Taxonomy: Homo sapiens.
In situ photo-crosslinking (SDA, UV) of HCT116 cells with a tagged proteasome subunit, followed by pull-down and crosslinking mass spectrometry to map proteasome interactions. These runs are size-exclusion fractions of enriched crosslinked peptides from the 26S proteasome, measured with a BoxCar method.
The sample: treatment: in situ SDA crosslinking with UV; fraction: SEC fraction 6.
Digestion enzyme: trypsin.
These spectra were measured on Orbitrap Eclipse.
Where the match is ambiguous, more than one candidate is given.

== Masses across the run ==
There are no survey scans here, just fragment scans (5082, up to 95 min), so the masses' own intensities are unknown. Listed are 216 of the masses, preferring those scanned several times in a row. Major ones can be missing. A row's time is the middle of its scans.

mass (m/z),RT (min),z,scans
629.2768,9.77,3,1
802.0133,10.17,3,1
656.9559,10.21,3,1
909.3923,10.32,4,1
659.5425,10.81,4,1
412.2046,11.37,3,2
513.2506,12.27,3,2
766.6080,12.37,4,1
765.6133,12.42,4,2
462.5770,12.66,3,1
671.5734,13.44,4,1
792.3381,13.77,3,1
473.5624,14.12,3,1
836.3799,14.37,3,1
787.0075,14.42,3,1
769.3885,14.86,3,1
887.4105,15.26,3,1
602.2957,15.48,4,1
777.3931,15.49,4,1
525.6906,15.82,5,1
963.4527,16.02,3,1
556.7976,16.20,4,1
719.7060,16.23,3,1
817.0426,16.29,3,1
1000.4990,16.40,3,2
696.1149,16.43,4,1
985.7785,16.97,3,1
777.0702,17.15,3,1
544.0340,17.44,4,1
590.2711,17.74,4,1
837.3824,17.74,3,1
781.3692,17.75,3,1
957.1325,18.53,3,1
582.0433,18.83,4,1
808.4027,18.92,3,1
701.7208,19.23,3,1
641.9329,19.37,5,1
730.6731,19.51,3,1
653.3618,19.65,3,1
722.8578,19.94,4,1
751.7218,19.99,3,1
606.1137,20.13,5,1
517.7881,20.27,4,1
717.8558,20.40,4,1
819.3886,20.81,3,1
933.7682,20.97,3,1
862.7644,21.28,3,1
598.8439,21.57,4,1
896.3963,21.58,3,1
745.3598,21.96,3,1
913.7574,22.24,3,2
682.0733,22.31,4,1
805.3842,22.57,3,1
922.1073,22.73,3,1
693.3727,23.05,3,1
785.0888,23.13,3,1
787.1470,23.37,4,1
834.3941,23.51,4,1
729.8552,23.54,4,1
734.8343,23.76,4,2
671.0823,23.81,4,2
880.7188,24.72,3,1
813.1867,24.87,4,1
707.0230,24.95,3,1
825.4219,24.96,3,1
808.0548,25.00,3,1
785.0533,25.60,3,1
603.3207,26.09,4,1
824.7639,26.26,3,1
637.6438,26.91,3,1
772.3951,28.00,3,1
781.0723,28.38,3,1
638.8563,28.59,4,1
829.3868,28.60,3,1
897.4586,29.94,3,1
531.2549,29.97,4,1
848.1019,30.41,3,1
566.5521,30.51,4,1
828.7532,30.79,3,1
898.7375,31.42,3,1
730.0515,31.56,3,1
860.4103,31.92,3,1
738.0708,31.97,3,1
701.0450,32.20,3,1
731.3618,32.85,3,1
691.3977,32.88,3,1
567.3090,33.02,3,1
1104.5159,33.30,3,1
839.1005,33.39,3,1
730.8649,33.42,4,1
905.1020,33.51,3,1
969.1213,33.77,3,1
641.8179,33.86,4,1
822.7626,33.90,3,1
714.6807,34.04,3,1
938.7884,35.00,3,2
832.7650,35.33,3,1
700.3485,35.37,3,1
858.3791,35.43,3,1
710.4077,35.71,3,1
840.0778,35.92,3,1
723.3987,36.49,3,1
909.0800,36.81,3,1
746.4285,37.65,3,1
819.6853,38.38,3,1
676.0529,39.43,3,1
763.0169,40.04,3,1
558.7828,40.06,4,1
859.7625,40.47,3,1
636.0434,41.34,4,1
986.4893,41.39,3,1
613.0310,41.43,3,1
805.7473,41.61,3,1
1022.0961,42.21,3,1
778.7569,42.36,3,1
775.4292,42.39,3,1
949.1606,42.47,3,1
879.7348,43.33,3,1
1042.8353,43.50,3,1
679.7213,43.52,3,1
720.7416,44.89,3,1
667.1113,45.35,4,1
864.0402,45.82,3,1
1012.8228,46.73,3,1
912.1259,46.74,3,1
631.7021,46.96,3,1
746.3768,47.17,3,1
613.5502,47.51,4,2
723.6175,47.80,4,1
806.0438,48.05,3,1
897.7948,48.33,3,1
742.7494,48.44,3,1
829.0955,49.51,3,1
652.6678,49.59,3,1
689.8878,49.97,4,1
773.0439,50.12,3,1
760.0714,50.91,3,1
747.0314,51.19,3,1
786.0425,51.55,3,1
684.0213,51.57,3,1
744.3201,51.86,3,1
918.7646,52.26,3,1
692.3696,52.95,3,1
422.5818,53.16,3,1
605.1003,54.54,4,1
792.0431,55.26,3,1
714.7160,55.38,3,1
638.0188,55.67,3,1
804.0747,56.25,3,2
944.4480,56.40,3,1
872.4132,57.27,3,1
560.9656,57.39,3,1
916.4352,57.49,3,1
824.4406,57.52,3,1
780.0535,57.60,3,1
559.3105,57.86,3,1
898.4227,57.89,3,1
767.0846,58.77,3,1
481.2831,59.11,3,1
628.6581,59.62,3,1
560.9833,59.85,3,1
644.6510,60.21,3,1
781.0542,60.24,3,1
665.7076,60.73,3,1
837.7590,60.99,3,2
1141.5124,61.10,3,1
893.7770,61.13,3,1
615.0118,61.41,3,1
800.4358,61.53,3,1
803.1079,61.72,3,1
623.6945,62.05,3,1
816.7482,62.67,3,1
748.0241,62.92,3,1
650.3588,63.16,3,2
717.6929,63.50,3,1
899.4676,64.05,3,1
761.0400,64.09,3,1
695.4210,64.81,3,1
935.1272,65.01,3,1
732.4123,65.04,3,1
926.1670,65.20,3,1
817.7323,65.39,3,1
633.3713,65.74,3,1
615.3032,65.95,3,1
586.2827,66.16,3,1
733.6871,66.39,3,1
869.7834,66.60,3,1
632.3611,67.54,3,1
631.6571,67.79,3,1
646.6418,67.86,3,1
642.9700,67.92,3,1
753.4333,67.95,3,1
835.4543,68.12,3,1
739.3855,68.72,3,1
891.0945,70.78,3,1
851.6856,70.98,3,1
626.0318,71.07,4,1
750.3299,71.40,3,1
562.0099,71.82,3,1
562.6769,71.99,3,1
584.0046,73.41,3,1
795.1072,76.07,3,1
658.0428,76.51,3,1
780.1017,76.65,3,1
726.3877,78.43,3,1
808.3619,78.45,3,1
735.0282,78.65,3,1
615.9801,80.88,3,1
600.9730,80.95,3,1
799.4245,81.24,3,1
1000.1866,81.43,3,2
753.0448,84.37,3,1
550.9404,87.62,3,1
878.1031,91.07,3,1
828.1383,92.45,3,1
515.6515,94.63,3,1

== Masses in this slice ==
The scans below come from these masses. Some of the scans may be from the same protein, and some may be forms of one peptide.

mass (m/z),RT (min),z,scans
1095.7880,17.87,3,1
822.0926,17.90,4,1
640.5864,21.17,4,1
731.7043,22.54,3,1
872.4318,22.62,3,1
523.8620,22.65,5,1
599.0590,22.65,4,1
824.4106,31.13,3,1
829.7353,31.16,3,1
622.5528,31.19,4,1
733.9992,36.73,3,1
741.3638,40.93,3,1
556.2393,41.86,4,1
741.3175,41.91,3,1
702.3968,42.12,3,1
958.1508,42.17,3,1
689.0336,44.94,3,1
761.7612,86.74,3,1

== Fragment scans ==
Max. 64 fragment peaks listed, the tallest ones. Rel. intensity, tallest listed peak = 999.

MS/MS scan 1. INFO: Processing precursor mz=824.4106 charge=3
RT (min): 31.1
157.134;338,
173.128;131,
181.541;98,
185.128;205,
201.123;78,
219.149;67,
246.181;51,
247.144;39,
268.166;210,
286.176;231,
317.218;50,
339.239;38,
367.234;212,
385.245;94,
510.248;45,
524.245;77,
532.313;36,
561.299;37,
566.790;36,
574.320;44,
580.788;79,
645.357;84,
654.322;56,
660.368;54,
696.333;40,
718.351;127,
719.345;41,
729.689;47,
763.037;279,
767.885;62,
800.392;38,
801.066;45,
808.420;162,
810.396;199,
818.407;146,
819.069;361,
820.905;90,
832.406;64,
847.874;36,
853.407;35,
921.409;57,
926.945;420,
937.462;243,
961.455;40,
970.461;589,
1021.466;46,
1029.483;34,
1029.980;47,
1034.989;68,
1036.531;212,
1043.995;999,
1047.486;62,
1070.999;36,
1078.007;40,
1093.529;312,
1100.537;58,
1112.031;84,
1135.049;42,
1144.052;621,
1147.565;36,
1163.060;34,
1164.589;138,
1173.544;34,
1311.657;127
Marked peaks: y2 at 246.181, y3 at 317.218, y5 at 574.320, y6 at 645.357, y7 at 808.420, y8 at 937.462, y9 at 1036.531, y10 at 1164.589, y11 at 1311.657, y16^2 at 926.945, y17^2 at 970.461, y18^2 at 1043.995, y19^2 at 1093.529, y20^2 at 1144.052, y20^3 at 763.037, b2 at 185.128, b3 at 286.176, b4 at 385.245, b5 at 532.313, b8 at 853.407, b10 at 1047.486, b10^2 at 524.245, b11^2 at 580.788, b12^2 at 654.322, b13^2 at 718.351, b14^2 at 767.885, b15^2 at 832.406, b19^2 at 1078.007, b21^2 at 1163.060, y10-17 at 1147.565, y17-18^2 at 961.455, y18-18^2 at 1034.989, y20-18^2 at 1135.049, b3-18 at 268.166, b4-18 at 367.234, b10-18 at 1029.483, a2 at 157.134, precursor-18^3 at 818.407, TV-28 internal at 173.128, TV internal at 201.123, VF-28 internal at 219.149, VF internal at 247.144
Likeliest peptide: AITVFSPDGHLFQVEYAQEAVK with a sodium ion in place of a proton (+21.982 Da); the site is not settled (0.90)
Protein: Proteasome subunit alpha type-7 (PSMA7, O14818) (or a close relative)

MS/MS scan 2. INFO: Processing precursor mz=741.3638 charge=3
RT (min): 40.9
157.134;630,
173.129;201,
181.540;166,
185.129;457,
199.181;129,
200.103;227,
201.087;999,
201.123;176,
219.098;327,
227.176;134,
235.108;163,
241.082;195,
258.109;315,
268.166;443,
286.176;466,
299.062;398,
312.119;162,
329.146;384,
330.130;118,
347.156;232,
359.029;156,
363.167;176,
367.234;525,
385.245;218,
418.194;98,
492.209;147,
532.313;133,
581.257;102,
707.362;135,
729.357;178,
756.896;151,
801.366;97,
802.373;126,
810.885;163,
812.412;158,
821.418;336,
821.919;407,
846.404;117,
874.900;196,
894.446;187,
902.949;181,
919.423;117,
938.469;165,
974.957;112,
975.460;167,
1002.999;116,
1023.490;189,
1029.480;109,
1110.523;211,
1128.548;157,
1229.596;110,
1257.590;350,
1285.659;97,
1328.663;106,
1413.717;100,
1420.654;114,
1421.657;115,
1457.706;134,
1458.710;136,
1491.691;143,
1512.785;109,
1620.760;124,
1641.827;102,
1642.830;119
Relative to scan 1, this peptide measures about 249.14 Da lighter. Shared peaks include scan 1's b2, b3, b4 and b5. Moved by the same mass, divided by the ion's charge: that scan's y16^2 to 802.373 (y14^2 here), y18^2 to 919.423 (y16^2 here).
Marked peaks: y2 at 219.098, y3 at 347.156, y4 at 418.194, y5 at 581.257, y14^2 at 802.373, y16^2 at 919.423, b2 at 185.129, b3 at 286.176, b4 at 385.245, b5 at 532.313, b12 at 1285.659, b13 at 1413.717, b13^2 at 707.362, b14 at 1512.785, b14^2 at 756.896, b15 at 1641.827, b15^2 at 821.418, b16^2 at 902.949, b17^2 at 938.469, y2-18 at 201.087, y3-18 at 329.146, y3-17 at 330.130, b3-18 at 268.166, b4-18 at 367.234, b15-18^2 at 812.412, a2 at 157.134, TV-28 internal at 173.129, AQ internal at 200.103, TV internal at 201.123, FS internal at 235.108, QE internal at 258.109, YAQ internal at 363.167, EYAQ internal at 492.209, b15^2 isotope at 821.919, b15 isotope at 1642.830
Likeliest peptide: AITVFSPDGHLFQVEYAQEA (0.99)
Protein: Proteasome subunit alpha type-7 (PSMA7, O14818) (or a close relative)

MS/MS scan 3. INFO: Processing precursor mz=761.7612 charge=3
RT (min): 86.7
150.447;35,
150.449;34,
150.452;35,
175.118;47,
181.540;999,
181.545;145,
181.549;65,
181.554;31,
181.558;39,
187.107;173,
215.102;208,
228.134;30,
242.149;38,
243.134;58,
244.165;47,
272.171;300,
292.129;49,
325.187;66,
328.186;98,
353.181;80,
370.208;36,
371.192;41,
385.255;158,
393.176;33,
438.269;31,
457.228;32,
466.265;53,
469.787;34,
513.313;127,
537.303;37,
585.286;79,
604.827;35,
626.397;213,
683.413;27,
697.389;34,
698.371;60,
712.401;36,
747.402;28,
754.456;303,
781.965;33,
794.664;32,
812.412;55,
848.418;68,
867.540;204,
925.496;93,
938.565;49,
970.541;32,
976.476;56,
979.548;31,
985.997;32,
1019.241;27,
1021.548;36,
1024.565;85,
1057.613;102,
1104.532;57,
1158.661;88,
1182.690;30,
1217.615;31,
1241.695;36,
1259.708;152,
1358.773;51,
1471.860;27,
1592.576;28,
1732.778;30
Marked peaks: y1 at 175.118, y2 at 272.171, y3 at 385.255, y4 at 513.313, y5 at 626.397, y6 at 754.456, y7 at 867.540, y8 at 1057.613, y9 at 1158.661, y10 at 1259.708, y11 at 1358.773, y12 at 1471.860, b2 at 215.102, b3 at 328.186, b4 at 457.228, b5 at 585.286, b6 at 698.371, b7 at 812.412, b8 at 925.496, b9 at 1024.565, y10-18 at 1241.695, a2 at 187.107, LN internal at 228.134, QL internal at 242.149, IE internal at 243.134, TW[Trp->Kynurenin] internal at 292.129, IEQ-18 internal at 353.181, QLQ internal at 370.208, IEQ internal at 371.192, TTW[Trp->Kynurenin] internal at 393.176
Likeliest peptide: DVIEQLNLVTTW[Trp->Kynurenin]LQLQIPR (0.90)
Protein: Proteasome activator complex subunit 1 (PSME1, Q06323)

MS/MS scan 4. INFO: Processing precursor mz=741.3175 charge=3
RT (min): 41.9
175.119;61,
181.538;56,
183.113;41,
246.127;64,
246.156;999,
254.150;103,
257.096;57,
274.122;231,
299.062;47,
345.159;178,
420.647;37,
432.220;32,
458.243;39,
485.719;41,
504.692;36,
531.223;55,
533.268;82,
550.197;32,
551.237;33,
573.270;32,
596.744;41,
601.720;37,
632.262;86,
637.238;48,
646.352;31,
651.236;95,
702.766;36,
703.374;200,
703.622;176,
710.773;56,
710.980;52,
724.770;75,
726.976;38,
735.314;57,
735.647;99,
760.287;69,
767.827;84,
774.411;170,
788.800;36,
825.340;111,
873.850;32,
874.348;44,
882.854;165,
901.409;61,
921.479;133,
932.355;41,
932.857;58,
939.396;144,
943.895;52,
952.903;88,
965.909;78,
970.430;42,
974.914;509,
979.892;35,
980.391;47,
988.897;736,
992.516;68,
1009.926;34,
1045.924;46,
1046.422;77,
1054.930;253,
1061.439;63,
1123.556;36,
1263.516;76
Marked peaks: no assignments
Likeliest peptide: no confident match

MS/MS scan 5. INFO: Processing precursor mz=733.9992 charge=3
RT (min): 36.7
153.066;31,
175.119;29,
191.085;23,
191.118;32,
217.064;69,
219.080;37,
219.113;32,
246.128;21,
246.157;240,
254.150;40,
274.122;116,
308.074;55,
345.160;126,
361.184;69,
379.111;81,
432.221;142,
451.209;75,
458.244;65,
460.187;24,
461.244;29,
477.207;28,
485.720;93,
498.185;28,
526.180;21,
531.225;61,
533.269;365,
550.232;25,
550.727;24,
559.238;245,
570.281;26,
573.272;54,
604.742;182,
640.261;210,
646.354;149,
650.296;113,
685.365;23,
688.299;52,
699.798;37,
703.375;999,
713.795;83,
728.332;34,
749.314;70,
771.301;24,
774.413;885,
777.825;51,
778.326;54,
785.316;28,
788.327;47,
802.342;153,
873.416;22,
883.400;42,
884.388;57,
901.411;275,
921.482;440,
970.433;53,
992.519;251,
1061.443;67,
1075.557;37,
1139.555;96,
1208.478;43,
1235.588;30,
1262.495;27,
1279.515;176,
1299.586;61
Marked peaks: y1 at 175.119, y2 at 246.157, y3 at 361.184, y4 at 432.221, y5 at 533.269, y6 at 646.354, y7 at 703.375, y8 at 774.413, y9 at 921.482, y9^2 at 461.244, y10 at 992.519, y11 at 1139.555, y11^2 at 570.281, y12 at 1299.586, y12^2 at 650.296, b2 at 274.122, b3 at 345.160, b4 at 458.244, b5 at 573.272, b6 at 688.299, b7 at 802.342, b8 at 901.411, b9 at 1061.443, b10 at 1208.478, b11 at 1279.515, y7-18 at 685.365, y11-64 at 1075.557, y12-64 at 1235.588, b7-17 at 785.316, b8-18 at 883.400, b8-17 at 884.388, b11-17 at 1262.495, a2 at 246.128, a8 at 873.416, precursor-17^3 at 728.332, M[Oxidation]A-28 internal at 191.085, AF-28 internal at 191.118, M[Oxidation]A internal at 219.080, AF internal at 219.113, C[Carbamidomethyl]M[Oxidation] internal at 308.074, C[Carbamidomethyl]M[Oxidation]A internal at 379.111, C[Carbamidomethyl]ALD internal at 460.187, C[Carbamidomethyl]M[Oxidation]AF internal at 526.180
Likeliest peptide: IC[Carbamidomethyl]ALDDNVC[Carbamidomethyl]M[Oxidation]AFAGLTADAR (0.99)
Protein: Proteasome subunit alpha type-7 (PSMA7, O14818)

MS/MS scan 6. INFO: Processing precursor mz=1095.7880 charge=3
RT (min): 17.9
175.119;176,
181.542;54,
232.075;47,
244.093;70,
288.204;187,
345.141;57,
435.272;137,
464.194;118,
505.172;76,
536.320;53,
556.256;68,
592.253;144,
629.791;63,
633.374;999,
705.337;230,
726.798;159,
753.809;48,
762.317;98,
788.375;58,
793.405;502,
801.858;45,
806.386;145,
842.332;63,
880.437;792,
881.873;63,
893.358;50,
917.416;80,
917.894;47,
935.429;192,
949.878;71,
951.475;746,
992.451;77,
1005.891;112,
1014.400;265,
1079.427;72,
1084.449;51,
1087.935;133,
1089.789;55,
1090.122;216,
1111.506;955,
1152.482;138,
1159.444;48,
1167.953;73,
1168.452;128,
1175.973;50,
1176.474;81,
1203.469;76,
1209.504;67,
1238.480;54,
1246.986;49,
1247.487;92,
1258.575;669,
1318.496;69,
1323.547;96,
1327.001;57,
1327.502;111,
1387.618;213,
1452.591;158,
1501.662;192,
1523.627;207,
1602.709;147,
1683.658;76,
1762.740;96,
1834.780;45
Marked peaks: y1 at 175.119, y2 at 288.204, y3 at 435.272, y4 at 536.320, y5 at 633.374, y6 at 793.405, y7 at 880.437, y8 at 951.475, y9 at 1111.506, y9^2 at 556.256, y10 at 1258.575, y10^2 at 629.791, y11 at 1387.618, y12 at 1501.662, y13 at 1602.709, y13^2 at 801.858, y14 at 1762.740, y14^2 at 881.873, y20^2 at 1175.973, b3 at 464.194, b4 at 592.253, b5 at 705.337, b6 at 806.386, b7 at 935.429, b8 at 992.451, b9 at 1152.482, b10 at 1209.504, b11 at 1323.547, b12 at 1452.591, b12^2 at 726.798, b13 at 1523.627, b13^2 at 762.317, b14 at 1683.658, b14^2 at 842.332, b16^2 at 949.878, b17^2 at 1014.400, b18^2 at 1087.935, b19^2 at 1167.953, b20^2 at 1203.469, b21^2 at 1246.986, b22^2 at 1327.001, b6-18 at 788.375, b7-18 at 917.416, b13-17^2 at 753.809, b17-17^2 at 1005.891, b18-17^2 at 1079.427, b19-17^2 at 1159.444, b21-17^2 at 1238.480, b22-17^2 at 1318.496, precursor-18^3 at 1089.789, precursor-17^3 at 1090.122, AC[Carbamidomethyl] internal at 232.075, NE internal at 244.093, TNE internal at 345.141, C[Carbamidomethyl]TNE internal at 505.172, b19^2 isotope at 1168.452, y20^2 isotope at 1176.474, b21^2 isotope at 1247.487, b22^2 isotope at 1327.502
Likeliest peptide: YYHQLTEGC[Carbamidomethyl]GNEAC[Carbamidomethyl]TNEFC[Carbamidomethyl]ASC[Carbamidomethyl]PTFLR (0.99)
Protein: Ubiquitin-protein ligase E3A (UBE3A, Q05086)

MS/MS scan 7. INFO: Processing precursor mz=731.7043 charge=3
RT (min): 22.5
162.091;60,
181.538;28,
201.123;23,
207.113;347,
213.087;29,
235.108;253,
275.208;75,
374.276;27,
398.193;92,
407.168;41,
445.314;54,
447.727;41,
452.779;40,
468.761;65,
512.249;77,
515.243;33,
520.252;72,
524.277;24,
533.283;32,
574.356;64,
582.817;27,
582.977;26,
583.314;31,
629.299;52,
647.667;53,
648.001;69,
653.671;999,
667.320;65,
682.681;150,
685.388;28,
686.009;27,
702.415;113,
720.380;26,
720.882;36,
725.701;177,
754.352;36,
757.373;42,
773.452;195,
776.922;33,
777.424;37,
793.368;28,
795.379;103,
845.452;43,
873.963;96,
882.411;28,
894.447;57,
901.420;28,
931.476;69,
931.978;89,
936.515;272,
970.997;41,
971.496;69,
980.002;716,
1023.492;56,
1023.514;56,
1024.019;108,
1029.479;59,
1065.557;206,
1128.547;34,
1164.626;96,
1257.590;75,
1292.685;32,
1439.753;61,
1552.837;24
Marked peaks: y2 at 275.208, y3 at 374.276, y4 at 445.314, y5 at 574.356, y6 at 702.415, y7 at 773.452, y8 at 936.515, y8^2 at 468.761, y9 at 1065.557, y9^2 at 533.283, y10 at 1164.626, y10^2 at 582.817, y11 at 1292.685, y12 at 1439.753, y12^2 at 720.380, y13 at 1552.837, y13^2 at 776.922, y14^2 at 845.452, y15^2 at 873.963, y16^2 at 931.476, y17^2 at 980.002, y17^3 at 653.671, y18^2 at 1023.514, y18^3 at 682.681, b2 at 235.108, b7 at 754.352, b8 at 901.420, b9 at 1029.479, b9^2 at 515.243, b10 at 1128.547, b11 at 1257.590, b11^2 at 629.299, y6-17 at 685.388, y9-18^2 at 524.277, y17-18^2 at 970.997, y17-17^2 at 971.496, a2 at 207.113, precursor-18^3 at 725.701, PD internal at 213.087, PDGH internal at 407.168, PDGHL internal at 520.252, PDGHLF internal at 667.320, y10^2 isotope at 583.314, y12^2 isotope at 720.882, y13^2 isotope at 777.424, y16^2 isotope at 931.978, y18^2 isotope at 1024.019
Likeliest peptide: FSPDGHLFQVEYAQEAVKK (0.99)
Protein: Proteasome subunit alpha type-7 (PSMA7, O14818) (or a close relative)

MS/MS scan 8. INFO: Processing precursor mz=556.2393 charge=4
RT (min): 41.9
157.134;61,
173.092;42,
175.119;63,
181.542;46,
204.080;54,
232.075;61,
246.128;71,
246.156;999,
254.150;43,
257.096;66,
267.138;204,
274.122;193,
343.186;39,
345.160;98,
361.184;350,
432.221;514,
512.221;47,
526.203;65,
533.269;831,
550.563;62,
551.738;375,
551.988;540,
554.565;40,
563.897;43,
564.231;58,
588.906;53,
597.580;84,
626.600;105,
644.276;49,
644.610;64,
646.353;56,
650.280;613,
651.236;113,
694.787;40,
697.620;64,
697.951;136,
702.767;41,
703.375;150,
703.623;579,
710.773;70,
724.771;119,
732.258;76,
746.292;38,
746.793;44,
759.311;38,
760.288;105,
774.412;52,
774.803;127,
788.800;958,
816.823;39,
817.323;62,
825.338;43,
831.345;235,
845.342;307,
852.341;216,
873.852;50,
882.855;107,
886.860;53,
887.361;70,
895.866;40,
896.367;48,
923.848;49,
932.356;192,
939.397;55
Against scan 5, this peptide measures about 21.95 Da heavier. Shared peaks include that scan's y1, y2, y3, y4, y5, y6, y7 and y8.
Marked peaks: y1 at 175.119, y2 at 246.156, y3 at 361.184, y4 at 432.221, y5 at 533.269, y5^2 at 267.138, y6 at 646.353, y7 at 703.375, y8 at 774.412, y15^2 at 825.338, y16^2 at 882.855, y17^2 at 939.397, b2 at 274.122, b3 at 345.160, y7-18^2 at 343.186, y15-17^2 at 816.823, y16-18^2 at 873.852, a2 at 246.128, precursor-18^4 at 551.738, precursor-17^4 at 551.988, TA internal at 173.092, C[Carbamidomethyl]A-28 internal at 204.080, C[Carbamidomethyl]A internal at 232.075, y15-17^2 isotope at 817.323
Likeliest peptide: IC[Carbamidomethyl]ALDDNVC[Carbamidomethyl]MAFAGLTADAR plus a calcium ion in place of two protons (+37.947 Da), site not determined (0.90)
Protein: Proteasome subunit alpha type-7 (PSMA7, O14818)

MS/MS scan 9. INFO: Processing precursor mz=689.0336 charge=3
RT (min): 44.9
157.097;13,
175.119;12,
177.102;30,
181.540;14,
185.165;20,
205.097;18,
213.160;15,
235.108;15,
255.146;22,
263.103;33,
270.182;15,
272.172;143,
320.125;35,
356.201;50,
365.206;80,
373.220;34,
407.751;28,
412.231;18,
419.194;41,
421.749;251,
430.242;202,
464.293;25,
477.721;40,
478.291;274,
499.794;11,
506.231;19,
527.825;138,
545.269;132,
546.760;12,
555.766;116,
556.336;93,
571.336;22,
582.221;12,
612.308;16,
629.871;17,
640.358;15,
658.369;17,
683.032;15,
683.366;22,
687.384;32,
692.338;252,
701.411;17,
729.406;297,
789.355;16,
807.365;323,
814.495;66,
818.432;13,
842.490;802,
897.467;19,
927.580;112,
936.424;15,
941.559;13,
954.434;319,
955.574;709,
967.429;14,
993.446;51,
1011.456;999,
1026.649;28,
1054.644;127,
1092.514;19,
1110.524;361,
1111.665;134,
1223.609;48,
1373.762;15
Marked peaks: y1 at 175.119, y2 at 272.172, y3 at 373.220, y4 at 430.242, y5 at 545.269, y6 at 692.338, y7 at 807.365, y8 at 954.434, y8^2 at 477.721, y9 at 1011.456, y9^2 at 506.231, y10 at 1110.524, y10^2 at 555.766, y11 at 1223.609, y11^2 at 612.308, b5 at 571.336, b6 at 658.369, b7 at 729.406, b7^2 at 365.206, b8 at 842.490, b8^2 at 421.749, b9 at 955.574, b9^2 at 478.291, b10 at 1054.644, b10^2 at 527.825, b11 at 1111.665, b11^2 at 556.336, b12^2 at 629.871, b13 at 1373.762, b13^2 at 687.384, b15^2 at 818.432, b17^2 at 897.467, y2-17 at 255.146, y4-18 at 412.231, y7-18 at 789.355, y8-18 at 936.424, y9-18 at 993.446, y10-18 at 1092.514, y10-18^2 at 546.760, b6-18 at 640.358, b7-18^2 at 356.201, a7 at 701.411, a8 at 814.495, a9 at 927.580, a10 at 1026.649, precursor-18^3 at 683.032, precursor-17^3 at 683.366, VG internal at 157.097, FG-28 internal at 177.102, IV-28 internal at 185.165, FG internal at 205.097, IV internal at 213.160, FD-28 internal at 235.108, FD internal at 263.103, IVG internal at 270.182, GFD internal at 320.125, VGFD internal at 419.194
Likeliest peptide: RPFGISALIVGFDFDGTPR (0.99)
Protein: Proteasome subunit alpha type-7 (PSMA7, O14818)

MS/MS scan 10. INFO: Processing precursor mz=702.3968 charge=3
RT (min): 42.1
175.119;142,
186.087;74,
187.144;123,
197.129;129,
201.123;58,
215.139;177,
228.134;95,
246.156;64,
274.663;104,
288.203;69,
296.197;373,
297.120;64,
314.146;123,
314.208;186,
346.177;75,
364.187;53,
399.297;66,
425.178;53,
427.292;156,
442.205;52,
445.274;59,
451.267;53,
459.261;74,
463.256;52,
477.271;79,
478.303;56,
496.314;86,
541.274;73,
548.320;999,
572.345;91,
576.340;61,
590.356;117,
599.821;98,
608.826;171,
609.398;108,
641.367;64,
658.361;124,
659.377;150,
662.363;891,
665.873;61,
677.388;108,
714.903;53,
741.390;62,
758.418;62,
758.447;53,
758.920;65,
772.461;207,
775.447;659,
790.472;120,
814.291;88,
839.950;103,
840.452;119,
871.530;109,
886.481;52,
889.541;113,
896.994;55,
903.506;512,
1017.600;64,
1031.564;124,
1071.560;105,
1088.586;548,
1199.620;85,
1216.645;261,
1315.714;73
Marked peaks: y1 at 175.119, y2 at 288.203, y3 at 451.267, y4 at 548.320, y4^2 at 274.663, y5 at 662.363, y6 at 775.447, y7 at 903.506, y8 at 1031.564, y9 at 1088.586, y10 at 1216.645, y10^2 at 608.826, y11 at 1315.714, y11^2 at 658.361, y12^2 at 714.903, y13^2 at 758.418, y14^2 at 839.950, b2 at 215.139, b3 at 314.208, b4 at 427.292, b5 at 590.356, b6 at 677.388, b7 at 790.472, b8 at 889.541, b9 at 1017.600, y7-17 at 886.481, y9-17 at 1071.560, y10-17 at 1199.620, b2-18 at 197.129, b3-18 at 296.197, b5-18 at 572.345, b6-18 at 659.377, b7-18 at 772.461, b8-18 at 871.530, a2 at 187.144, a4 at 399.297, QG internal at 186.087, TV internal at 201.123, VQ internal at 228.134, QGQ internal at 314.146, LYS-18 internal at 346.177, LYS internal at 364.187, QGQQ internal at 442.205, VLYS internal at 463.256, TVLY internal at 477.271, y13^2 isotope at 758.920, y14^2 isotope at 840.452
Likeliest peptide: ITVLYSLVQGQQLNPYLR (0.99)
Protein: Ubiquitin-protein ligase E3A (UBE3A, Q05086)

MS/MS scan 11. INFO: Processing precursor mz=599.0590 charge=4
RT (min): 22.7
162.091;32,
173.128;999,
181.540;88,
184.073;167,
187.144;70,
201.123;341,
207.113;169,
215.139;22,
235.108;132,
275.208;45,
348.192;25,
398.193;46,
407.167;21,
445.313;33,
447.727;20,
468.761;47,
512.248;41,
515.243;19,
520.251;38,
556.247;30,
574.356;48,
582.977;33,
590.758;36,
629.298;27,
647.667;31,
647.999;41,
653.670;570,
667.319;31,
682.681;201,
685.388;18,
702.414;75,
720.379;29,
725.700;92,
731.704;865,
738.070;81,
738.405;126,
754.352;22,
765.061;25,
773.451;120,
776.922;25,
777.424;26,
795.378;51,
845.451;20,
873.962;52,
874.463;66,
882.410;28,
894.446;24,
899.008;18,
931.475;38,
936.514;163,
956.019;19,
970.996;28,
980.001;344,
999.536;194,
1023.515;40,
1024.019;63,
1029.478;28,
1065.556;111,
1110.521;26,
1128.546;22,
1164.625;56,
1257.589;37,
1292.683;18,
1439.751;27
Against scan 7, this peptide measures about 200.12 Da heavier. Recurring here: scan 7's y13^2, y14^2, y15^2, y16^2, y17^2, y17^3, y18^2 and y18^3.
Marked peaks: y2 at 275.208, y4 at 445.313, y5 at 574.356, y6 at 702.414, y7 at 773.451, y8 at 936.514, y8^2 at 468.761, y9 at 1065.556, y10 at 1164.625, y11 at 1292.683, y12 at 1439.751, y12^2 at 720.379, y13^2 at 776.922, y14^2 at 845.451, y15^2 at 873.962, y15^3 at 582.977, y16^2 at 931.475, y17^2 at 980.001, y17^3 at 653.670, y18^2 at 1023.515, y18^3 at 682.681, y19^3 at 731.704, b2 at 201.123, b3 at 348.192, y6-17 at 685.388, y17-18^2 at 970.996, b6-18 at 629.298, a2 at 173.128, FS-28 internal at 207.113, FS internal at 235.108, PDGH internal at 407.167, PDGHL internal at 520.251, PDGHLF internal at 667.319, y13^2 isotope at 777.424, y15^2 isotope at 874.463, y18^2 isotope at 1024.019
Likeliest peptide: TVFSPDGHLFQVEYAQEAVKK (0.99)
Protein: Proteasome subunit alpha type-7 (PSMA7, O14818) (or a close relative)

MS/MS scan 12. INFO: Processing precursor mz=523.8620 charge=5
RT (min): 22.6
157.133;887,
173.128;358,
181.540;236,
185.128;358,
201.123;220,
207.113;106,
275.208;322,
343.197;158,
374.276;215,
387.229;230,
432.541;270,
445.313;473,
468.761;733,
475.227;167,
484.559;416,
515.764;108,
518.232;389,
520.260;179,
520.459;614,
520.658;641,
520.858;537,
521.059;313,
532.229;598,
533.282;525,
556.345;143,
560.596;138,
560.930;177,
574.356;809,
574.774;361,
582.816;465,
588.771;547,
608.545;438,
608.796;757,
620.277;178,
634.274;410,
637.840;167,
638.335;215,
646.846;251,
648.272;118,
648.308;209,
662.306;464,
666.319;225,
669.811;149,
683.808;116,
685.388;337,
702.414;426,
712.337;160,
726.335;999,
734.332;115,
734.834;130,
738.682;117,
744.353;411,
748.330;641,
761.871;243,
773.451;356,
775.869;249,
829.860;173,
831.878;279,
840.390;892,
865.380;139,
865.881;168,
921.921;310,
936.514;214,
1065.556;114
Against scan 11, this peptide measures about 222.07 Da heavier. Recurring here: that scan's y2, y4, y5, y6, y7, y8, y8^2 and y9.
Marked peaks: y2 at 275.208, y3 at 374.276, y4 at 445.313, y5 at 574.356, y6 at 702.414, y7 at 773.451, y7^2 at 387.229, y8 at 936.514, y8^2 at 468.761, y9 at 1065.556, y9^2 at 533.282, y10^2 at 582.816, y11^2 at 646.846, y17^3 at 666.319, y19^3 at 744.353, b2 at 185.128, b10^2 at 532.229, b11^2 at 588.771, b12^2 at 662.306, b13^2 at 726.335, b14^2 at 775.869, b15^2 at 840.390, b16^2 at 921.921, y5-18 at 556.345, y6-17 at 685.388, y6-17^2 at 343.197, y11-18^2 at 637.840, y11-17^2 at 638.335, b15-17^2 at 831.878, a2 at 157.133, precursor-18^5 at 520.260, precursor-17^5 at 520.459, TV-28 internal at 173.128, TV internal at 201.123, precursor-17^5 isotope at 520.658, precursor-17^5 2nd isotope at 520.858, precursor-17^5 3rd isotope at 521.059
Likeliest peptide: AITVFSPDGHLFQVEYAQEAVKK with a calcium ion in place of two protons (+37.947 Da); the site is not settled (0.90)
Protein: Proteasome subunit alpha type-7 (PSMA7, O14818) (or a close relative)

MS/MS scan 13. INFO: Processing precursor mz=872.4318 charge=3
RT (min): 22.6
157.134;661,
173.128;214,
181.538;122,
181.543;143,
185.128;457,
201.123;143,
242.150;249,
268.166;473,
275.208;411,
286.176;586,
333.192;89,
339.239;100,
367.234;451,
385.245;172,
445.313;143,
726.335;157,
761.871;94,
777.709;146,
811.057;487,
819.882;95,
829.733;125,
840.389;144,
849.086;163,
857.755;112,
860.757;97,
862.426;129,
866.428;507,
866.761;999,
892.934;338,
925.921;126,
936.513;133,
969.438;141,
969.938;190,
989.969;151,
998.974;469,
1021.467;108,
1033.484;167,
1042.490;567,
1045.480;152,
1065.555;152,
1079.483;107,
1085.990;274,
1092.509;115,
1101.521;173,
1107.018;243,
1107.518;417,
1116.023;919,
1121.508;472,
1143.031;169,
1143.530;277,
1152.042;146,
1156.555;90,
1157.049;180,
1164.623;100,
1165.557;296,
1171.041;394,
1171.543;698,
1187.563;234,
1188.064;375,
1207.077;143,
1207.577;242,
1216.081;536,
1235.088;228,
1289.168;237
The same neutral mass as scan 12, in a different charge state and at about the same time. Shared peaks include scan 12's b2, b13^2, b15^2, y2, y4, y8 and y9.
Marked peaks: y2 at 275.208, y4 at 445.313, y8 at 936.513, y9 at 1065.555, y10 at 1164.623, y17^2 at 998.974, y18^2 at 1042.490, y19^2 at 1116.023, y20^2 at 1165.557, y21^2 at 1216.081, y21^3 at 811.057, b2 at 185.128, b3 at 286.176, b4 at 385.245, b13^2 at 726.335, b15^2 at 840.389, b18^2 at 1021.467, b19^2 at 1085.990, b20^2 at 1121.508, b21^2 at 1171.041, b22^2 at 1235.088, y17-18^2 at 989.969, y18-18^2 at 1033.484, y19-18^2 at 1107.018, y19-17^2 at 1107.518, y20-18^2 at 1156.555, y20-17^2 at 1157.049, y21-18^2 at 1207.077, y21-17^2 at 1207.577, b3-18 at 268.166, b4-18 at 367.234, a2 at 157.134, precursor-18^3 at 866.428, precursor-17^3 at 866.761, TV-28 internal at 173.128, TV internal at 201.123, b21^2 isotope at 1171.543
Likeliest peptide: AITVFSPDGHLFQVEYAQEAVKK and a calcium ion in place of two protons (+37.947 Da), position not fixed by the fragments (0.90)
Protein: Proteasome subunit alpha type-7 (PSMA7, O14818) (or a close relative)

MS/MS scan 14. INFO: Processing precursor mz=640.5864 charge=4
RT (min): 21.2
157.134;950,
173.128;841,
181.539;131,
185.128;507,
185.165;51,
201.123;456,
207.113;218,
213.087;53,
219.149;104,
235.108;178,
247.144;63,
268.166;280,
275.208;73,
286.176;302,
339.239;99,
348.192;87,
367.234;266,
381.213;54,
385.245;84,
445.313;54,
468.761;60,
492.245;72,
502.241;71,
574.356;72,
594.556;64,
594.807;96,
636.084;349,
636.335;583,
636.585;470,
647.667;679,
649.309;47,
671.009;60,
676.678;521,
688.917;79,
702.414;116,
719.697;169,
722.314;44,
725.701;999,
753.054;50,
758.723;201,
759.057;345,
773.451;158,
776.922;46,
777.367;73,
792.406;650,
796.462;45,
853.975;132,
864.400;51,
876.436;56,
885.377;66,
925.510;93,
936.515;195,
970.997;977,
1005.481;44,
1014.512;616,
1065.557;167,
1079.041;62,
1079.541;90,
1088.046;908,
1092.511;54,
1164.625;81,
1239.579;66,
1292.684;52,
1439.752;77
Compared with scan 13, the neutral mass is about 55.96 Da lighter. The peaks in common include that scan's b2, b3, b4, y2, y4, y8, y9 and y10. Moved by the same mass, divided by the ion's charge: that scan's y17^2 to 970.997, y18^2 to 1014.512, y19^2 to 1088.046, y21^3 to 792.406.
Marked peaks: y2 at 275.208, y4 at 445.313, y5 at 574.356, y6 at 702.414, y7 at 773.451, y8 at 936.515, y8^2 at 468.761, y9 at 1065.557, y10 at 1164.625, y11 at 1292.684, y12 at 1439.752, y13^2 at 776.922, y17^2 at 970.997, y17^3 at 647.667, y18^2 at 1014.512, y18^3 at 676.678, y19^2 at 1088.046, y19^3 at 725.701, y20^3 at 758.723, y21^3 at 792.406, y21^4 at 594.556, b2 at 185.128, b3 at 286.176, b4 at 385.245, y19-18^2 at 1079.041, y19-17^2 at 1079.541, b3-18 at 268.166, b4-18 at 367.234, a2 at 157.134, precursor-18^4 at 636.084, precursor-17^4 at 636.335, TV-28 internal at 173.128, TV internal at 201.123, FS-28 internal at 207.113, VF-28 internal at 219.149, FS internal at 235.108, VF internal at 247.144, TVF internal at 348.192, PD[Dehydrated]GHL internal at 502.241, PD[Dehydrated]GHLF internal at 649.309, y21^4 isotope at 594.807, precursor-17^4 isotope at 636.585, y20^3 isotope at 759.057
Likeliest peptide: AITVFSPD[Dehydrated]GHLFQVEYAQEAVKK (0.80) or another sequence or form (0.20)
Protein: Proteasome subunit alpha type-7 (PSMA7, O14818) (or a close relative), if the peptide is right

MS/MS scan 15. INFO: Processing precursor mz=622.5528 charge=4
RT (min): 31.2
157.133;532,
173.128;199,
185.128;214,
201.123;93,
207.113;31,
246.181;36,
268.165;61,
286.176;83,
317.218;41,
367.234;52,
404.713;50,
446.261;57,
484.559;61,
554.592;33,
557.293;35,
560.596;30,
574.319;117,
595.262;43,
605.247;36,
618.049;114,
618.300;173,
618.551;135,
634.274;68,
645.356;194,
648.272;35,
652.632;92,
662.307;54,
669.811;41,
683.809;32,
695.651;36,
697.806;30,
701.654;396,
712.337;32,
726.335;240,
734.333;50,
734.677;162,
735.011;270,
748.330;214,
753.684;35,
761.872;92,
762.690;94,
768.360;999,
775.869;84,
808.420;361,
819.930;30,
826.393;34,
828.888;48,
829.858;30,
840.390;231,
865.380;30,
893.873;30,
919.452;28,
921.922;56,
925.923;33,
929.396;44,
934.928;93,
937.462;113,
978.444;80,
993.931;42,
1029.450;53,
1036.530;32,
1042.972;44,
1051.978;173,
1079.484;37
Against scan 13, this peptide measures about 128.09 Da lighter. Recurring here: scan 13's b2, b3, b13^2 and b15^2. Moved by the same mass, divided by the ion's charge: that scan's y4 to 317.218 (y3 here), y8 to 808.420 (y7 here), y9 to 937.462 (y8 here), y10 to 1036.530 (y9 here), y17^2 to 934.928 (y16^2 here).
Marked peaks: y2 at 246.181, y3 at 317.218, y4 at 446.261, y5 at 574.319, y6 at 645.356, y7 at 808.420, y7^2 at 404.713, y8 at 937.462, y9 at 1036.530, y16^2 at 934.928, y17^2 at 978.444, y17^3 at 652.632, y18^2 at 1051.978, y18^3 at 701.654, y19^3 at 734.677, y20^3 at 768.360, b2 at 185.128, b3 at 286.176, b12^2 at 662.307, b13^2 at 726.335, b14^2 at 775.869, b15^2 at 840.390, b16^2 at 921.922, y5-17 at 557.293, y8-18 at 919.452, y16-18^2 at 925.923, y18-18^2 at 1042.972, b3-18 at 268.165, b4-18 at 367.234, a2 at 157.133, precursor-18^4 at 618.049, precursor-17^4 at 618.300, TV-28 internal at 173.128, TV internal at 201.123, precursor-17^4 isotope at 618.551, y19^3 isotope at 735.011
Likeliest peptide: AITVFSPDGHLFQVEYAQEAVK with a calcium ion in place of two protons (+37.947 Da) (unlocalised) (0.90)
Protein: Proteasome subunit alpha type-7 (PSMA7, O14818) (or a close relative)

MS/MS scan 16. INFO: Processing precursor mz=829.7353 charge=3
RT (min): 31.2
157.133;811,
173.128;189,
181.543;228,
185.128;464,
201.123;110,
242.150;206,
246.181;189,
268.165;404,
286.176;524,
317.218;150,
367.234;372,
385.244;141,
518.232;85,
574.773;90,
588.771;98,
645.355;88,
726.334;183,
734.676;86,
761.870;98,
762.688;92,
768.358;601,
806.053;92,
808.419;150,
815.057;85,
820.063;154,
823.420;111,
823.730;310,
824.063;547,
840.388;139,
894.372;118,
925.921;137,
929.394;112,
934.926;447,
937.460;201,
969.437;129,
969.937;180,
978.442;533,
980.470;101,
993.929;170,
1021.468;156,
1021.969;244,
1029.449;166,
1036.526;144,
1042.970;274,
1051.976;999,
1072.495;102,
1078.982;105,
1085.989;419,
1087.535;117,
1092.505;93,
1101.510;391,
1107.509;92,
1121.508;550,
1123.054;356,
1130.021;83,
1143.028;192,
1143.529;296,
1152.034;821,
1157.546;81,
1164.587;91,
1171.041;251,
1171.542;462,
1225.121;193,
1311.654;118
The same neutral mass as scan 15, in a different charge state and at about the same time. The peaks in common include scan 15's y7, y8, y9, y16^2, y17^2, y18^2, y19^3 and y20^3.
Marked peaks: y2 at 246.181, y3 at 317.218, y6 at 645.355, y7 at 808.419, y8 at 937.460, y9 at 1036.526, y10 at 1164.587, y11 at 1311.654, y16^2 at 934.926, y17^2 at 978.442, y18^2 at 1051.976, y19^2 at 1101.510, y19^3 at 734.676, y20^2 at 1152.034, y20^3 at 768.358, y21^3 at 806.053, b2 at 185.128, b3 at 286.176, b4 at 385.244, b11^2 at 588.771, b13^2 at 726.334, b15^2 at 840.388, b18^2 at 1021.468, b19^2 at 1085.989, b20^2 at 1121.508, b21^2 at 1171.041, y16-18^2 at 925.921, y17-18^2 at 969.437, y17-17^2 at 969.937, y18-18^2 at 1042.970, y19-18^2 at 1092.505, y20-18^2 at 1143.028, y20-17^2 at 1143.529, b3-18 at 268.165, b4-18 at 367.234, a2 at 157.133, precursor-18^3 at 823.730, precursor-17^3 at 824.063, TV-28 internal at 173.128, TV internal at 201.123, b18^2 isotope at 1021.969, b21^2 isotope at 1171.542
Likeliest peptide: AITVFSPDGHLFQVEYAQEAVK with a calcium ion in place of two protons (+37.947 Da); the site is not settled (0.90)
Protein: Proteasome subunit alpha type-7 (PSMA7, O14818) (or a close relative)

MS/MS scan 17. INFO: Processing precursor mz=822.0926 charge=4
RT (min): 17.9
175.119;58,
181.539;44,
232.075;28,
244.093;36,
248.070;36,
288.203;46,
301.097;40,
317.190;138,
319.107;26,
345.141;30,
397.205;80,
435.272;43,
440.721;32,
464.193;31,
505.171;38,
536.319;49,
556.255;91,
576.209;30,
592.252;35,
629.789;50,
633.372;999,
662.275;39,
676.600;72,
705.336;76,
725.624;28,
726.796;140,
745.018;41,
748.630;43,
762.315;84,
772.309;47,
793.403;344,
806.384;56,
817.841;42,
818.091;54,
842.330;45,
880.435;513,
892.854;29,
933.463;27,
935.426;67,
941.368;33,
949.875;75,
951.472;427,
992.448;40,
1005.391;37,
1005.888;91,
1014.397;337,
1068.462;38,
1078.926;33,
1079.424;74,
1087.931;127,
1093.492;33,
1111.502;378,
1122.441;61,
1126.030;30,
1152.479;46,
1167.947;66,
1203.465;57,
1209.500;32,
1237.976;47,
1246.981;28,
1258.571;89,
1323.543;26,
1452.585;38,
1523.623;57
Same neutral mass as scan 6, in a different charge state and at about the same time. Shared peaks include that scan's y5, y6, y7, y8, y9, y9^2, y10 and y10^2.
Marked peaks: y1 at 175.119, y2 at 288.203, y3 at 435.272, y4 at 536.319, y5 at 633.372, y5^2 at 317.190, y6 at 793.403, y6^2 at 397.205, y7 at 880.435, y7^2 at 440.721, y8 at 951.472, y9 at 1111.502, y9^2 at 556.255, y10 at 1258.571, y10^2 at 629.789, b3 at 464.193, b4 at 592.252, b5 at 705.336, b6 at 806.384, b7 at 935.426, b8 at 992.448, b9 at 1152.479, b10 at 1209.500, b11 at 1323.543, b11^2 at 662.275, b12 at 1452.585, b12^2 at 726.796, b13 at 1523.623, b13^2 at 762.315, b14^2 at 842.330, b15^2 at 892.854, b16^2 at 949.875, b17^2 at 1014.397, b18^2 at 1087.931, b19^2 at 1167.947, b20^2 at 1203.465, b21^2 at 1246.981, y8-18 at 933.463, y9-18 at 1093.492, b16-17^2 at 941.368, b17-18^2 at 1005.391, b17-17^2 at 1005.888, b18-18^2 at 1078.926, b18-17^2 at 1079.424, b21-18^2 at 1237.976, precursor-17^4 at 817.841, AC[Carbamidomethyl] internal at 232.075, NE internal at 244.093, SC[Carbamidomethyl] internal at 248.070, C[Carbamidomethyl]AS-18 internal at 301.097, C[Carbamidomethyl]AS internal at 319.107, TNE internal at 345.141, C[Carbamidomethyl]TNE internal at 505.171, precursor-17^4 isotope at 818.091
Likeliest peptide: YYHQLTEGC[Carbamidomethyl]GNEAC[Carbamidomethyl]TNEFC[Carbamidomethyl]ASC[Carbamidomethyl]PTFLR (0.99)
Protein: Ubiquitin-protein ligase E3A (UBE3A, Q05086)

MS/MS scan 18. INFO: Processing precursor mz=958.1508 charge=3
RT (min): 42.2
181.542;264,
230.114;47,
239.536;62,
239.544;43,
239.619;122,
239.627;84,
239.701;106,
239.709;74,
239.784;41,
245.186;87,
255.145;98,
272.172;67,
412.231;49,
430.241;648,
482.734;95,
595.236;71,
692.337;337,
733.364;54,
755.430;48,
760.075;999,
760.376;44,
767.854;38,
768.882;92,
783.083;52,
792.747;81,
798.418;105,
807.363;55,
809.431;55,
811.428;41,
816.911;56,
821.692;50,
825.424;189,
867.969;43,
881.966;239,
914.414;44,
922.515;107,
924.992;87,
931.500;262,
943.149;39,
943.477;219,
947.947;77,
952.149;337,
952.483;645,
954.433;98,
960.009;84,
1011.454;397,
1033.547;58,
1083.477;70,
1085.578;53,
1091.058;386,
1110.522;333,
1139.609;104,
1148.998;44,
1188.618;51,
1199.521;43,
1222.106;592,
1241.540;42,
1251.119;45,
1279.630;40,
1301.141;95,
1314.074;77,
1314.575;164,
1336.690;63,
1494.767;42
Compared with scan 9, this peptide measures about 807.35 Da heavier. Shared peaks include scan 9's y2, y4, y6, y7, y8, y9 and y10. Moved by the same mass, divided by the ion's charge: that scan's b7^2 to 768.882 (b14^2 here), b8^2 to 825.424 (b15^2 here), b9^2 to 881.966 (b16^2 here), b10^2 to 931.500 (b17^2 here), b11^2 to 960.009 (b18^2 here).
Marked peaks: y2 at 272.172, y4 at 430.241, y6 at 692.337, y7 at 807.363, y8 at 954.433, y9 at 1011.454, y10 at 1110.522, y12 at 1336.690, y14 at 1494.767, y21^2 at 1139.609, b5 at 595.236, b8^2 at 482.734, b13^2 at 733.364, b14^2 at 768.882, b15^2 at 825.424, b16^2 at 881.966, b17^2 at 931.500, b18^2 at 960.009, b19^2 at 1033.547, b20^2 at 1091.058, b22^2 at 1222.106, b24^2 at 1301.141, y2-17 at 255.145, y4-18 at 412.231, y22-17^2 at 1188.618, b14-17^2 at 760.376, b15-17^2 at 816.911, precursor-18^3 at 952.149, precursor-17^3 at 952.483, TQ internal at 230.114
Likeliest peptide: YTQSN[Deamidated]GRRPFGISALIVGFDFDGTPR (0.95)
Protein: Proteasome subunit alpha type-7 (PSMA7, O14818)

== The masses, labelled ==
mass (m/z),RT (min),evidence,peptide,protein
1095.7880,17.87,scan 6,YYHQLTEGC[Carbamidomethyl]GNEAC[Carbamidomethyl]TNEFC[Carbamidomethyl]ASC[Carbamidomethyl]PTFLR,UBE3A
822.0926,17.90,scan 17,YYHQLTEGC[Carbamidomethyl]GNEAC[Carbamidomethyl]TNEFC[Carbamidomethyl]ASC[Carbamidomethyl]PTFLR,UBE3A
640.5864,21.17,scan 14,AITVFSPD[Dehydrated]GHLFQVEYAQEAVKK (uncertain),"PSMA7 (or a close relative), if the peptide is right"
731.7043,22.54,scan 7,FSPDGHLFQVEYAQEAVKK,PSMA7 (or a close relative)
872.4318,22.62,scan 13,"AITVFSPDGHLFQVEYAQEAVKK plus a calcium ion in place of two protons (+37.947 Da), site not determined",PSMA7 (or a close relative)
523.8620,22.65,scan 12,AITVFSPDGHLFQVEYAQEAVKK with a calcium ion in place of two protons (+37.947 Da) (unlocalised),PSMA7 (or a close relative)
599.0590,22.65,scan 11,TVFSPDGHLFQVEYAQEAVKK,PSMA7 (or a close relative)
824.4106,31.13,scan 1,"AITVFSPDGHLFQVEYAQEAVK plus a sodium ion in place of a proton (+21.982 Da), site not determined",PSMA7 (or a close relative)
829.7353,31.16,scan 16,"AITVFSPDGHLFQVEYAQEAVK and a calcium ion in place of two protons (+37.947 Da), position not fixed by the fragments",PSMA7 (or a close relative)
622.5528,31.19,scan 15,AITVFSPDGHLFQVEYAQEAVK + a calcium ion in place of two protons (+37.947 Da) (site open),PSMA7 (or a close relative)
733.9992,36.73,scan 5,IC[Carbamidomethyl]ALDDNVC[Carbamidomethyl]M[Oxidation]AFAGLTADAR,PSMA7
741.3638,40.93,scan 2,AITVFSPDGHLFQVEYAQEA,PSMA7 (or a close relative)
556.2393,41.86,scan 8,IC[Carbamidomethyl]ALDDNVC[Carbamidomethyl]MAFAGLTADAR with a calcium ion in place of two protons (+37.947 Da); the site is not settled,PSMA7
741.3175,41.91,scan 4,unknown,-
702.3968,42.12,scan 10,ITVLYSLVQGQQLNPYLR,UBE3A
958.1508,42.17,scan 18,YTQSN[Deamidated]GRRPFGISALIVGFDFDGTPR,PSMA7
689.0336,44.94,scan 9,RPFGISALIVGFDFDGTPR,PSMA7
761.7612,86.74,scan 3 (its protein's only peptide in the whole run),DVIEQLNLVTTW[Trp->Kynurenin]LQLQIPR,PSME1 (rests on one peptide)

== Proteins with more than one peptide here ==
- Scans 1, 2, 5, 7, 8, 9, 11, 12, 13, 15, 16 and 18: 8 peptides of Proteasome subunit alpha type-7 (PSMA7, O14818). These scans cover residues 6-28, 62-81 and 118-143 of its 248 residues. 5 of the peptides could also come from a close relative. Scan 14 may belong here too.
- Scans 6, 10 and 17: 2 peptides of Ubiquitin-protein ligase E3A (UBE3A, Q05086). These scans cover residues 36-62 and 507-524 of its 875 residues.